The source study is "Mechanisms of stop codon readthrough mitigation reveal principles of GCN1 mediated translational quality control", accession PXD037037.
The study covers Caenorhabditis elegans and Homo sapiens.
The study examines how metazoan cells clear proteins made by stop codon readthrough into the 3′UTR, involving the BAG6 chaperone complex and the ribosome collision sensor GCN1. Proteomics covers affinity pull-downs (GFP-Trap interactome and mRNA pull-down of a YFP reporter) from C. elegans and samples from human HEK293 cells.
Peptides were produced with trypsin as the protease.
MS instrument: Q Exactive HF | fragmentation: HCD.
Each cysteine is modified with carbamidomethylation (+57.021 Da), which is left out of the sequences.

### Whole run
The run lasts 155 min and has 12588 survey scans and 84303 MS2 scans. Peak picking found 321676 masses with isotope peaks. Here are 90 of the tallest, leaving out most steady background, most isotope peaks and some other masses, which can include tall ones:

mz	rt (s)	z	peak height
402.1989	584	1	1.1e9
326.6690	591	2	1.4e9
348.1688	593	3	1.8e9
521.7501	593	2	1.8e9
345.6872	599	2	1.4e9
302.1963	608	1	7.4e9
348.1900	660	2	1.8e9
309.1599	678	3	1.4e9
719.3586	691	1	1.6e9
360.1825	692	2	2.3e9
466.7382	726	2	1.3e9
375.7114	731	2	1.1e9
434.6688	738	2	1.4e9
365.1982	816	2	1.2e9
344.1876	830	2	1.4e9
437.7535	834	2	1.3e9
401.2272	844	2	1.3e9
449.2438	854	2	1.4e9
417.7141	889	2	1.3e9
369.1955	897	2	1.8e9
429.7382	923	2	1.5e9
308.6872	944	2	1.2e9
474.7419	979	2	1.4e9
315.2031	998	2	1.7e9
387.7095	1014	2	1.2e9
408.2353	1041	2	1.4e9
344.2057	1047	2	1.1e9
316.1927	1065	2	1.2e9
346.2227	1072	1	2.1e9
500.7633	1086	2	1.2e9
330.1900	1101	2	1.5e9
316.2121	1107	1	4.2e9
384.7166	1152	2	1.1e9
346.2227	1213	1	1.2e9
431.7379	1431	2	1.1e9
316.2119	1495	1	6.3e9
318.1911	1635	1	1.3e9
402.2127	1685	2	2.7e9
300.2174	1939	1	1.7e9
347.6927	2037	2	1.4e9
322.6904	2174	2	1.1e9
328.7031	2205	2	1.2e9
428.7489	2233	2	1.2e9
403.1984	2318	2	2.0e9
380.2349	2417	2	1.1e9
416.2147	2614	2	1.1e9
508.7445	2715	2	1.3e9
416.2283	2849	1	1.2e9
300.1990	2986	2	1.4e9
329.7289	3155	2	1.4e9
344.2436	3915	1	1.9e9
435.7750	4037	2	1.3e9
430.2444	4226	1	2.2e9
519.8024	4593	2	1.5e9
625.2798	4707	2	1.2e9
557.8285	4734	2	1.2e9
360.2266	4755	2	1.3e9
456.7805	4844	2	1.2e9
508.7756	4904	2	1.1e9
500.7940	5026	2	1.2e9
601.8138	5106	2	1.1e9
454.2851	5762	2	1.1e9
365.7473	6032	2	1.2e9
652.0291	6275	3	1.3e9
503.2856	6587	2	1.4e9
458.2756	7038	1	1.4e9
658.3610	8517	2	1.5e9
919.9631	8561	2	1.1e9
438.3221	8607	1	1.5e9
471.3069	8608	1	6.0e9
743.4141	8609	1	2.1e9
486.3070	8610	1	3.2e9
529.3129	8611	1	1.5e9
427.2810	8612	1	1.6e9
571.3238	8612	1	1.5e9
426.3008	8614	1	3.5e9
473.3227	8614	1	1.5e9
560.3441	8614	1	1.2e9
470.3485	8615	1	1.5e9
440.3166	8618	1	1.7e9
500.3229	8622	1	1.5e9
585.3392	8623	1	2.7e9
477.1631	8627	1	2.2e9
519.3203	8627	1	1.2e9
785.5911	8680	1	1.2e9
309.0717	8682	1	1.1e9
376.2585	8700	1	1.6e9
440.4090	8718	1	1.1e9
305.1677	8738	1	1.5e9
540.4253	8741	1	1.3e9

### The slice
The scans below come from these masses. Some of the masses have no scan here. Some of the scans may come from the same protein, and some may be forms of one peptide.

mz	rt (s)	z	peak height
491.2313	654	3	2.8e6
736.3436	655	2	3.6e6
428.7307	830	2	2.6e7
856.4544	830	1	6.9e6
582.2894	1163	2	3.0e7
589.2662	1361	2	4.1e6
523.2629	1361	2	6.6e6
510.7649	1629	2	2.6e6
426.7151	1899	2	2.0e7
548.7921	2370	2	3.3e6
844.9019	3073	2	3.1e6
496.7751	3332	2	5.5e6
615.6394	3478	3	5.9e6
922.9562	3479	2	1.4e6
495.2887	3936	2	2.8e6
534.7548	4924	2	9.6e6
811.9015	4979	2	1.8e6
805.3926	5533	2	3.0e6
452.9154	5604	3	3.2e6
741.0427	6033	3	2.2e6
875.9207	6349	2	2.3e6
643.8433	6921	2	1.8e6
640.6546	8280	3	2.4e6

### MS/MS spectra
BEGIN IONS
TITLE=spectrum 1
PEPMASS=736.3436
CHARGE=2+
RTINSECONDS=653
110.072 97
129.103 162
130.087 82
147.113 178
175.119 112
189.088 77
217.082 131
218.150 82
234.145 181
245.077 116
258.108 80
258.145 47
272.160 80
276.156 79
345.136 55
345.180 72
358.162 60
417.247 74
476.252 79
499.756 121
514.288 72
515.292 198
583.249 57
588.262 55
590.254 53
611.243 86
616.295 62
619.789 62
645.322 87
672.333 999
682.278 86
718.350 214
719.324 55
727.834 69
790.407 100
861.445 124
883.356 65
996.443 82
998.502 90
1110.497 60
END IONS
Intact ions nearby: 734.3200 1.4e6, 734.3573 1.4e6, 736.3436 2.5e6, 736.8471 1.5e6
Match: SEQEHASNLNQSK, secure
Ions assigned:
234.145: y2
147.113: y1
129.103: y1-H2O
217.082: b2
861.445: y8
499.756: y9^2
790.407: y7
110.072: immonium H
998.502: y9
611.243: b5
682.278: b6
996.443: b9
130.087: y1-NH3
258.108: int. EQ
476.252: y4
189.088: a2
345.180: y3-NH3
727.834: parent-NH3^2
883.356: b8
619.789: y11-NH3^2
583.249: a5
345.136: b3

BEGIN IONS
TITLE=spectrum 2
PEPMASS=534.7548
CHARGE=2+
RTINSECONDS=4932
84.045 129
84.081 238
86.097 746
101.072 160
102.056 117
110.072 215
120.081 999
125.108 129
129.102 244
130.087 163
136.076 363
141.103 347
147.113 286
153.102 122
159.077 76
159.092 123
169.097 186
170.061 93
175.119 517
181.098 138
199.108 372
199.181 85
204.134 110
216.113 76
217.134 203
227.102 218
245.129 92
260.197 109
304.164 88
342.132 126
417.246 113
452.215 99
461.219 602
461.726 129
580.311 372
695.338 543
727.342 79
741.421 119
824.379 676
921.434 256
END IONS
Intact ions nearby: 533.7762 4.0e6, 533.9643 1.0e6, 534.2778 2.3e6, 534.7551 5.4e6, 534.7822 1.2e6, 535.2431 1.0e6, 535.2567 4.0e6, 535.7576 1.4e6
Match: FPEDYLER, secure
Ions assigned:
120.081: immonium F
86.097: immonium L/I
824.379: y6
461.219: y7^2
695.338: y5
175.119: y1
199.108: int. PE-CO
580.311: y4
136.076: immonium Y
921.434: y7
227.102: int. PE
217.134: a2
84.045: immonium E-H2O
342.132: int. PED
102.056: immonium E
417.246: y3
452.215: y7-H2O^2
245.129: b2
304.164: y2

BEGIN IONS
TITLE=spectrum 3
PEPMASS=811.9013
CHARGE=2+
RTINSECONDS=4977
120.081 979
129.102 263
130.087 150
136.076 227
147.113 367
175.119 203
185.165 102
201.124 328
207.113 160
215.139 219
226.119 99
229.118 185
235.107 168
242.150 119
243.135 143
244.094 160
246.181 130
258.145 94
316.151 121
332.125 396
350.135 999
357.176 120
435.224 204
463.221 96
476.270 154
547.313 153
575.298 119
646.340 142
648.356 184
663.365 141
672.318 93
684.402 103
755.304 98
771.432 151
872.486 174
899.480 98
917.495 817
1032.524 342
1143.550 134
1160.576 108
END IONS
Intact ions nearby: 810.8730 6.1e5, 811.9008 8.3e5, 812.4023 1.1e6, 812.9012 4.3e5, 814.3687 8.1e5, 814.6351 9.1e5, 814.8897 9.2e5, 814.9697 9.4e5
Match: FSDLQDPTATATEVK, secure
Ions assigned:
350.135: b3
120.081: immonium F
917.495: y9
332.125: b3-H2O
147.113: y1
1032.524: y10
201.124: int. DL-CO
129.102: y1-H2O
435.224: a4
229.118: int. DL
648.356: y6
235.107: b2
244.094: int. QD
207.113: a2
476.270: y4
547.313: y5
130.087: y1-NH3
1143.550: y11-NH3
246.181: y2
316.151: int. SDL
357.176: int. DLQ
242.150: int. LQ
1160.576: y11
899.480: y9-H2O
463.221: b4

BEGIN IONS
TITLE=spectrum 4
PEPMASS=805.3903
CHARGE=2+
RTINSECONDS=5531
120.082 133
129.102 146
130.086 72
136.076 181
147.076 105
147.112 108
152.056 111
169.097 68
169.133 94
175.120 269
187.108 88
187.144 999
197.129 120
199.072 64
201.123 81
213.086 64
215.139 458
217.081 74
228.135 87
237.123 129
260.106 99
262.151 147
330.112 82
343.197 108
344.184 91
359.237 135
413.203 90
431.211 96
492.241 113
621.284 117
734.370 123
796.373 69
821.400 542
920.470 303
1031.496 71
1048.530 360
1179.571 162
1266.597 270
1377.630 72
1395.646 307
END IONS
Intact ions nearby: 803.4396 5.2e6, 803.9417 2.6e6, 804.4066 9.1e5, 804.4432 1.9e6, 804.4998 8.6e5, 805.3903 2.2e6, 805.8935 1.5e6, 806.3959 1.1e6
Match: TIESMQVSLETESR, secure
Ions assigned:
187.144: a2
821.400: y7
215.139: b2
1048.530: y9
1395.646: y12
920.470: y8
1266.597: y11
175.120: y1
1179.571: y10
262.151: y2
734.370: y6
197.129: b2-H2O
621.284: y5
492.241: y4
260.106: int. MQ
431.211: b4
344.184: b3
413.203: b4-H2O
187.108: int. VS
228.135: int. QV
201.123: int. SL
217.081: int. ES
1377.630: y12-H2O
1031.496: y9-NH3
169.097: int. VS-H2O
199.072: int. ES-H2O

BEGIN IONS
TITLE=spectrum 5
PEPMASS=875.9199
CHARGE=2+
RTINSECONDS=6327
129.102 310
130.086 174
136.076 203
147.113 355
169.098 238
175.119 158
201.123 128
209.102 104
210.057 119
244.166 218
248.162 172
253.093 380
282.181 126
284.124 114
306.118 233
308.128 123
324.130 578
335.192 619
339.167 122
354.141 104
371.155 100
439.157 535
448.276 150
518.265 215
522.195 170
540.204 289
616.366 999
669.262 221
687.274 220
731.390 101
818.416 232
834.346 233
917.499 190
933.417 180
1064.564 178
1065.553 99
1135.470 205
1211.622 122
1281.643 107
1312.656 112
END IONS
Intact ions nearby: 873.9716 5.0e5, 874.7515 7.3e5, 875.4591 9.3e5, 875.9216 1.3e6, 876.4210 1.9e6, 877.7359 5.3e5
Match: DAHDTFFVSDPAISTK, secure
Ions assigned:
616.366: y6
335.192: y3
324.130: b3
439.157: b4
253.093: int. HD
147.113: y1
129.102: y1-H2O
540.204: b5
169.098: int. PA
834.346: b7
306.118: b3-H2O
818.416: y8
669.262: b6-H2O
687.274: b6
1135.470: b10
917.499: y9
933.417: b8
1064.564: y10
130.086: y1-NH3
248.162: y2
522.195: b5-H2O
448.276: y4
201.123: int. IS
282.181: int. PAI
1211.622: y11
284.124: int. DPA
354.141: int. HDT
209.102: int. AH
731.390: y7
371.155: int. SDPA

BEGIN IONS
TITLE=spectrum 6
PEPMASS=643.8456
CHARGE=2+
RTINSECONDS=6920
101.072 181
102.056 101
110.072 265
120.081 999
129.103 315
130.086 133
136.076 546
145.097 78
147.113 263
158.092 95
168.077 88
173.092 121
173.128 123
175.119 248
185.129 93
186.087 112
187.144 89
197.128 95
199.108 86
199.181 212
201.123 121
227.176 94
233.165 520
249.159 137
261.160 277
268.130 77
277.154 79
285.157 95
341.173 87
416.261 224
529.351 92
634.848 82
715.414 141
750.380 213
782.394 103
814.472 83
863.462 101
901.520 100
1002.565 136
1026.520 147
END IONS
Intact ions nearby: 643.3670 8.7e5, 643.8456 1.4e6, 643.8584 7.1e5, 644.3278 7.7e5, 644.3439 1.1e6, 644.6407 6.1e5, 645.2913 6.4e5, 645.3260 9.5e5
Match: FLYLAQEQFK, probable
Ions assigned:
120.081: immonium F
136.076: immonium Y
233.165: a2
129.103: y1-H2O
261.160: b2
147.113: y1
750.380: y6
101.072: immonium Q
1026.520: y8
130.086: y1-NH3
863.462: y7
102.056: immonium E
185.129: int. LA
277.154: y2-NH3

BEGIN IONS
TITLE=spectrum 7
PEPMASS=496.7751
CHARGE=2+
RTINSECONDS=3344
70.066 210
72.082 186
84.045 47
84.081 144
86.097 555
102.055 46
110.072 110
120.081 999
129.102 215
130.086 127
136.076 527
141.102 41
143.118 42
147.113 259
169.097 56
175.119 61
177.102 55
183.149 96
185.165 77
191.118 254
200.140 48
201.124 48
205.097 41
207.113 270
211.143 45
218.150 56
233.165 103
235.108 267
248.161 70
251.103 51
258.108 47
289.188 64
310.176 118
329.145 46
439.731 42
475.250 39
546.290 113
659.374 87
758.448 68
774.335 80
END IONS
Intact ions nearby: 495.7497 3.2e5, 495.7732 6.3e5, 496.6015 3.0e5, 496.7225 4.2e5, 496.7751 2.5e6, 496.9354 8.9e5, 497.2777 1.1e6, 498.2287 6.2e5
Match: YAVLAADAAK, secure
Ions assigned:
86.097: immonium L/I
136.076: immonium Y
207.113: a2
235.108: b2
147.113: y1
129.102: y1-H2O
72.082: immonium V
84.081: immonium K-NH3
130.086: y1-NH3
546.290: y6
659.374: y7
758.448: y8
289.188: y3
218.150: y2
200.140: y2-H2O
201.124: y2-NH3
258.108: int. AAD
329.145: int. AADA
475.250: y5

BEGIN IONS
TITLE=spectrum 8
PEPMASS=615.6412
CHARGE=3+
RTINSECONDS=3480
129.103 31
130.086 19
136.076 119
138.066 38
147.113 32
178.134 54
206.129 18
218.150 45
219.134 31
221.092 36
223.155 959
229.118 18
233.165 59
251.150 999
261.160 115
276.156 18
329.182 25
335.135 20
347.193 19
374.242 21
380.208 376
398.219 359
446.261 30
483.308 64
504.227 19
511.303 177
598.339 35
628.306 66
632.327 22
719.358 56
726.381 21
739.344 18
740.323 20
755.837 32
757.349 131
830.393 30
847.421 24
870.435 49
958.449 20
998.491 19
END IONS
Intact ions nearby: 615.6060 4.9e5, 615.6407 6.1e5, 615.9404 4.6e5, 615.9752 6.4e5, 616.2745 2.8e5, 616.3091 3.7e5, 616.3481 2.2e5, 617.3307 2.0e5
Match: QREVDELQQSADVEAK, probable
Ions assigned:
757.349: b6
628.306: b5
719.358: y7
870.435: b7
218.150: y2
147.113: y1
129.103: y1-H2O
830.393: y8-NH3
446.261: y4
329.182: y3-H2O
847.421: y8
632.327: y6
740.323: b6-NH3
958.449: y9-NH3
130.086: y1-NH3
998.491: b8
347.193: y3
739.344: b6-H2O

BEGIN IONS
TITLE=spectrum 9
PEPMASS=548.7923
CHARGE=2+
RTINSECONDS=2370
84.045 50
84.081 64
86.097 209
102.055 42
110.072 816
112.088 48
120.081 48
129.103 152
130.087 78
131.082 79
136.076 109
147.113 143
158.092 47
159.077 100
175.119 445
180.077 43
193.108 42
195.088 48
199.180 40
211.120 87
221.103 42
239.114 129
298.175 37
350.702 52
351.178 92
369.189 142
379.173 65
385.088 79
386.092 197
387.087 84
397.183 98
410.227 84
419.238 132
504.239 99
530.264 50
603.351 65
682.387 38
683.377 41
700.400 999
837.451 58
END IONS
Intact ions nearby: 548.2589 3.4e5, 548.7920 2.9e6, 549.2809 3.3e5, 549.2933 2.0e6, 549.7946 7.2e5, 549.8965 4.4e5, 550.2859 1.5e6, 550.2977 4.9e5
Match: SATHPSLLDR, secure
Ions assigned:
700.400: y6
110.072: immonium H
175.119: y1
86.097: immonium L/I
369.189: a4
419.238: y7^2
239.114: int. TH
159.077: b2
397.183: b4
211.120: int. TH-CO
410.227: y7-H2O^2
131.082: a2
603.351: y5
379.173: b4-H2O
837.451: y7
350.702: y6^2
112.088: immonium R-NH3
158.092: y1-NH3
221.103: int. TH-H2O
683.377: y6-NH3
682.387: y6-H2O
298.175: int. PSL

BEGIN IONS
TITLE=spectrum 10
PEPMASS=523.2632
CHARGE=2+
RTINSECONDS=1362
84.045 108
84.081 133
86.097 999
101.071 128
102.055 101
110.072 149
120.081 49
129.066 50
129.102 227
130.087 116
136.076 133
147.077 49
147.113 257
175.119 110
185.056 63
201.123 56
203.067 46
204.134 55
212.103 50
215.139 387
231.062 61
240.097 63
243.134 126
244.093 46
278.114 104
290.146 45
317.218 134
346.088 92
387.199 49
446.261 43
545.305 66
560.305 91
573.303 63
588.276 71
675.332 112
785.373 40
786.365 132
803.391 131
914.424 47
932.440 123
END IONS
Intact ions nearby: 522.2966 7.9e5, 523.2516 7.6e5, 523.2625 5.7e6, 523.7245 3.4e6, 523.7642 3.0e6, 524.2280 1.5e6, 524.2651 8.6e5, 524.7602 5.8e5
Match: IEQDNEGLK, secure
Ions assigned:
86.097: immonium L/I
215.139: a2
147.113: y1
129.102: y1-H2O
317.218: y3
84.081: immonium K-NH3
786.365: y7-NH3
803.391: y7
101.071: immonium Q
243.134: b2
932.440: y8
130.087: y1-NH3
675.332: y6
84.045: immonium E-H2O
102.055: immonium E
560.305: y5
914.424: y8-H2O
244.093: int. QD
446.261: y4
785.373: y7-H2O

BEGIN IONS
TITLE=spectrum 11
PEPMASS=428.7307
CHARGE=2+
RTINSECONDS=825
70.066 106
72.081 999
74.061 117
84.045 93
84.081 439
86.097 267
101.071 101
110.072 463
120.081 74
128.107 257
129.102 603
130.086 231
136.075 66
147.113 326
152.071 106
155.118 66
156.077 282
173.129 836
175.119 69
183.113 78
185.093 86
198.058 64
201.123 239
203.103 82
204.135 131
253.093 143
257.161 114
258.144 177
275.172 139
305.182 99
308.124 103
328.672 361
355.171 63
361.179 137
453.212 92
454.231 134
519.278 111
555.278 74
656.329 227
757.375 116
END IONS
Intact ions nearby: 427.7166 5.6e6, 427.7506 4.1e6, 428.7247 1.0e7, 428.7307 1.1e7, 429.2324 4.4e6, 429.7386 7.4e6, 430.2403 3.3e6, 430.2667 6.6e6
Match: SLHDVTGK, secure
Ions assigned:
72.081: immonium V
173.129: a2
129.102: y1-H2O
110.072: immonium H
84.081: immonium K-NH3
328.672: y6^2
147.113: y1
86.097: immonium L/I
201.123: b2
130.086: y1-NH3
258.144: int. VTG
253.093: int. HD
204.135: y2
74.061: immonium T
519.278: y5
305.182: y3
453.212: b4
183.113: b2-H2O

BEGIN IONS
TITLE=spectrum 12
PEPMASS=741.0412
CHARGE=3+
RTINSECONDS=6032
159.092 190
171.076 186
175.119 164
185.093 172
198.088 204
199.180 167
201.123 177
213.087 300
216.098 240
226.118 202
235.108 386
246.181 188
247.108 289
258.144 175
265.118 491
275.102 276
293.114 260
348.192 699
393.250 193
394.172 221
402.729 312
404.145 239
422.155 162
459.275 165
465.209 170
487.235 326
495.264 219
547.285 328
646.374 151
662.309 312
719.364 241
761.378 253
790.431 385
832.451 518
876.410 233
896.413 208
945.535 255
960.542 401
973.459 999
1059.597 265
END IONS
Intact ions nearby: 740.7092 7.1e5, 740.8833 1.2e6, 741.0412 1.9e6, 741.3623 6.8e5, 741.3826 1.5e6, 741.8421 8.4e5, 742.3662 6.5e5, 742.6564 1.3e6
Match: IPIHANWINTSPDVDGNTQK at M+1, probable
Ions assigned:
973.459: y9
832.451: b7
547.285: y5
487.235: y9^2
662.309: y6
945.535: b8
761.378: y7
719.364: int. PIHANW
876.410: y8
159.092: immonium W
258.144: y2-NH3
646.374: b6

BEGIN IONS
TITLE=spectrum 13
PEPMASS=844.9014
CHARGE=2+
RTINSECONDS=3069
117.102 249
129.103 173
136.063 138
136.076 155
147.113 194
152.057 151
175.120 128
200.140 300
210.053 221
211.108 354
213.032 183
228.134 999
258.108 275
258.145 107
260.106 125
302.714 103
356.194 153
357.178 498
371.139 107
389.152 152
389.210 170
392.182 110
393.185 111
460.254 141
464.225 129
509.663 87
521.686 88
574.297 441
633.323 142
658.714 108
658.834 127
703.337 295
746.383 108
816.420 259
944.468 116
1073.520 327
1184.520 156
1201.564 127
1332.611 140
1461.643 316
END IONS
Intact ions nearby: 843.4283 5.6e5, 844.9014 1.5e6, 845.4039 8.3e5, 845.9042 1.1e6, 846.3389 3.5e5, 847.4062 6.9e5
Match: VQEMQEQLENANQK, secure
Ions assigned:
228.134: b2
357.178: b3
574.297: y5
211.108: b2-NH3
1073.520: y9
1461.643: y12
200.140: a2
703.337: y6
258.108: int. QE
816.420: y7
147.113: y1
129.103: y1-H2O
389.210: y3
460.254: y4
1332.611: y11
464.225: y8-NH3^2
1201.564: y10
260.106: int. MQ
944.468: y8
258.145: y2-NH3

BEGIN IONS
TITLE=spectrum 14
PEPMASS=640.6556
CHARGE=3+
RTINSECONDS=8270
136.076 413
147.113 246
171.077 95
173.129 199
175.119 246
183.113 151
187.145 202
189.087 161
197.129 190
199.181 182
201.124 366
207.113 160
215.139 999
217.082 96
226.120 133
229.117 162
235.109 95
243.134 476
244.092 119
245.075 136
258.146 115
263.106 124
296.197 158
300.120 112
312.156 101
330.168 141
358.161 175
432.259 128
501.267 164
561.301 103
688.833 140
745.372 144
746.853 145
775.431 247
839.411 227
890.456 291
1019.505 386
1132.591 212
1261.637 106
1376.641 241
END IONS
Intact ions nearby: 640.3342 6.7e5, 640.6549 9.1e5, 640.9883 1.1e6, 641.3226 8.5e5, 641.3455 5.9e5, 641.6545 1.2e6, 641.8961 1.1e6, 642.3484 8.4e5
Match: LESTLDELEDTLEREK, secure
Ions assigned:
215.139: a2
243.134: b2
1019.505: y8
201.124: int. LD-CO
890.456: y7
775.431: y6
147.113: y1
1376.641: y11
839.411: y14^2
1132.591: y9
358.161: int. LDE
229.117: int. LD
189.087: int. ST
745.372: y12^2
330.168: b3
688.833: y11^2
245.075: int. DE
432.259: y3
258.146: y2-H2O
1261.637: y10
561.301: y4
312.156: b3-H2O
217.082: int. ES
171.077: int. ST-H2O

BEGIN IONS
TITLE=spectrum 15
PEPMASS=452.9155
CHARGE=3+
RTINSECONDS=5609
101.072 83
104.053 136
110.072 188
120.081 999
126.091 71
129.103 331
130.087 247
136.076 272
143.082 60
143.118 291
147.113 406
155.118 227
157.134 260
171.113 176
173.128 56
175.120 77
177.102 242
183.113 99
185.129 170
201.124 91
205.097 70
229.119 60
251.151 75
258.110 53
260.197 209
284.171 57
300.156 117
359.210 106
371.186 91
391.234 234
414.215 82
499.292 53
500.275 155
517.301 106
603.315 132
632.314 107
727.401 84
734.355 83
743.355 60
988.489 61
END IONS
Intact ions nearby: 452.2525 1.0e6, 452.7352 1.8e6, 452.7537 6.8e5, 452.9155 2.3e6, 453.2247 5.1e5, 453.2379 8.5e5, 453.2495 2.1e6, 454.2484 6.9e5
Match: IAALDLQFSNHK, probable
Ions assigned:
120.081: immonium F
147.113: y1
129.103: y1-H2O
157.134: a2
130.087: y1-NH3
110.072: immonium H
185.129: b2
300.156: int. ALD
632.314: y5
101.072: immonium Q
988.489: y8
743.355: y6-NH3
284.171: y2

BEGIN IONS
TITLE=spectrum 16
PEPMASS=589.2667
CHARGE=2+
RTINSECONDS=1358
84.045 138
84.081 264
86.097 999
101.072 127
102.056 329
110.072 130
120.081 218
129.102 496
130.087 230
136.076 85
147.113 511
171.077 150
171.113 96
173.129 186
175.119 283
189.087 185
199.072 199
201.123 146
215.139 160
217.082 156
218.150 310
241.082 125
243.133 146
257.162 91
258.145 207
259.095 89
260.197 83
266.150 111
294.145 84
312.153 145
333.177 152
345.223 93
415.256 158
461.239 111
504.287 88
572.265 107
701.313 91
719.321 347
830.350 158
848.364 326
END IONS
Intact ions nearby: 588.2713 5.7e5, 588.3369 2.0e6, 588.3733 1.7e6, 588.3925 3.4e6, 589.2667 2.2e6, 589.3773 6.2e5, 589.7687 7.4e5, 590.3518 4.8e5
Match: ESLEEEQDAK, secure
Ions assigned:
86.097: immonium L/I
147.113: y1
129.102: y1-H2O
719.321: y6
102.056: a1
848.364: y7
218.150: y2
84.081: immonium K-NH3
130.087: y1-NH3
199.072: b2-H2O
189.087: a2
215.139: int. LE-CO
830.350: y7-H2O
217.082: b2
333.177: y3
243.133: int. LE
201.123: y2-NH3
312.153: b3-H2O
84.045: immonium E-H2O
101.072: immonium Q
241.082: int. EE-H2O
461.239: y4
572.265: y5-H2O
701.313: y6-H2O
259.095: int. EE

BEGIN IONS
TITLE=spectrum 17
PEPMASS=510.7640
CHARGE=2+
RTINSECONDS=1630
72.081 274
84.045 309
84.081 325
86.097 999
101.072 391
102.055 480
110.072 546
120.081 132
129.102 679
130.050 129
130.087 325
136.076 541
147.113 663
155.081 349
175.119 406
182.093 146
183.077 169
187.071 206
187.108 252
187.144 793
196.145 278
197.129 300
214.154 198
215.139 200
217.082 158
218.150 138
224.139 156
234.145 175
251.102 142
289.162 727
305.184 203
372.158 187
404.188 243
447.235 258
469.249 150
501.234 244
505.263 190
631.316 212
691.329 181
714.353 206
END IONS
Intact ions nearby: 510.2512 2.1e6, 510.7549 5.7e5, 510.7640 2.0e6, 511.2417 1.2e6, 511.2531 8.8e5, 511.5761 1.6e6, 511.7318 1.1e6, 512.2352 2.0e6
Match: TIQVEDTSK, favoured
Ions assigned:
86.097: immonium L/I
187.144: a2
129.102: y1-H2O
147.113: y1
102.055: immonium E
101.072: immonium Q
84.081: immonium K-NH3
130.087: y1-NH3
84.045: immonium E-H2O
197.129: b2-H2O
72.081: immonium V
215.139: b2
234.145: y2

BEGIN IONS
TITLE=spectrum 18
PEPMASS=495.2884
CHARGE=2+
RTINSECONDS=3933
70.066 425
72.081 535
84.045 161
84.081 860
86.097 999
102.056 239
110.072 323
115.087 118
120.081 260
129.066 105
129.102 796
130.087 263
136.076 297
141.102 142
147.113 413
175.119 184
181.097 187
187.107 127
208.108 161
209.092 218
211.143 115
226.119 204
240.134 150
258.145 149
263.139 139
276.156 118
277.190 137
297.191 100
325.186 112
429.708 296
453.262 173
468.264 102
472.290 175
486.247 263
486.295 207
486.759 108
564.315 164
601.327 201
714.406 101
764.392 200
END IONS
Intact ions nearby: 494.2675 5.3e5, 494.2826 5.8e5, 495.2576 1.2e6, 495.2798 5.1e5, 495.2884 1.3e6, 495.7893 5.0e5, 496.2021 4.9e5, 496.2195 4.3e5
Match: KFEVPLEK, secure
Ions assigned:
86.097: immonium L/I
84.081: immonium K-NH3
129.102: y1-H2O
72.081: immonium V
70.066: immonium P
147.113: y1
130.087: y1-NH3
120.081: immonium F
102.056: immonium E
486.295: y4
601.327: b5
84.045: immonium E-H2O
258.145: y2-H2O
276.156: y2
714.406: b6

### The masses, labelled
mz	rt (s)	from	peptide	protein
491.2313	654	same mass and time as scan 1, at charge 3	SEQEHASNLNQSK	myo-5
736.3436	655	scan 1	SEQEHASNLNQSK	myo-5
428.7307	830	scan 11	SLHDVTGK	Strictosidine synthase conserved region domain-containing protein (O62265)
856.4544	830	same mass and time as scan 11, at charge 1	SLHDVTGK	Strictosidine synthase conserved region domain-containing protein (O62265)
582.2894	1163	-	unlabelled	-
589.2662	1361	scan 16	ESLEEEQDAK	myo-5
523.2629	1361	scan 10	IEQDNEGLK	myo-5
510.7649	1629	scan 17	TIQVEDTSK (uncertain)	Protein-tyrosine-phosphatase (Q95XJ2), if the peptide is right
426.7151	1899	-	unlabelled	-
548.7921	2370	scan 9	SATHPSLLDR	Strictosidine synthase conserved region domain-containing protein (O62265)
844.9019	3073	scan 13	VQEMQEQLENANQK	myo-5
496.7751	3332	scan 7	YAVLAADAAK	myo-5
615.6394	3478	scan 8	QREVDELQQSADVEAK	myo-5
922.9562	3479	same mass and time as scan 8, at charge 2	QREVDELQQSADVEAK	myo-5
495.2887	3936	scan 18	KFEVPLEK	top-1
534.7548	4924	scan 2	FPEDYLER	fars-1
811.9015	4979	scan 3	FSDLQDPTATATEVK	Protein-tyrosine-phosphatase (Q95XJ2)
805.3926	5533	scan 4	TIESMQVSLETESR	myo-5
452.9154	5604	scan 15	IAALDLQFSNHK	Protein-tyrosine-phosphatase (Q95XJ2)
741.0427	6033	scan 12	IPIHANWINTSPDVDGNTQK at M+1	Protein-tyrosine-phosphatase (Q95XJ2)
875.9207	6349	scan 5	DAHDTFFVSDPAISTK	fars-1
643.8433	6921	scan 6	FLYLAQEQFK	Protein-tyrosine-phosphatase (Q95XJ2)
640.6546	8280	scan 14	LESTLDELEDTLEREK	myo-5

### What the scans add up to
- Scans 1, 4, 7, 8, 10, 13, 14 and 16: 8 peptides of MYOsin heavy chain structural genes (myo-5, Q21000). These scans cover residues 730-739, 953-961, 1037-1052, 1235-1250, 1355-1364, 1407-1420, 1603-1616 and 1781-1793 of its 1974 residues.
- Scans 2 and 5: 2 peptides of phenylalanine--tRNA ligase (fars-1, Q9GYS8). These scans cover residues 328-351 of its 552 residues.
- Scans 3, 6, 12 and 15: 4 peptides of Protein-tyrosine-phosphatase (CELE_Y69A2AR.19, Q95XJ2). These scans cover residues 582-596, 885-896, 1044-1063 and 1277-1286 of its 1338 residues. Scan 17 may belong here too.
- Scans 9 and 11: 2 peptides of Strictosidine synthase conserved region domain-containing protein (CELE_F57C2.5, O62265). These scans cover residues 299-308 and 354-361 of its 391 residues.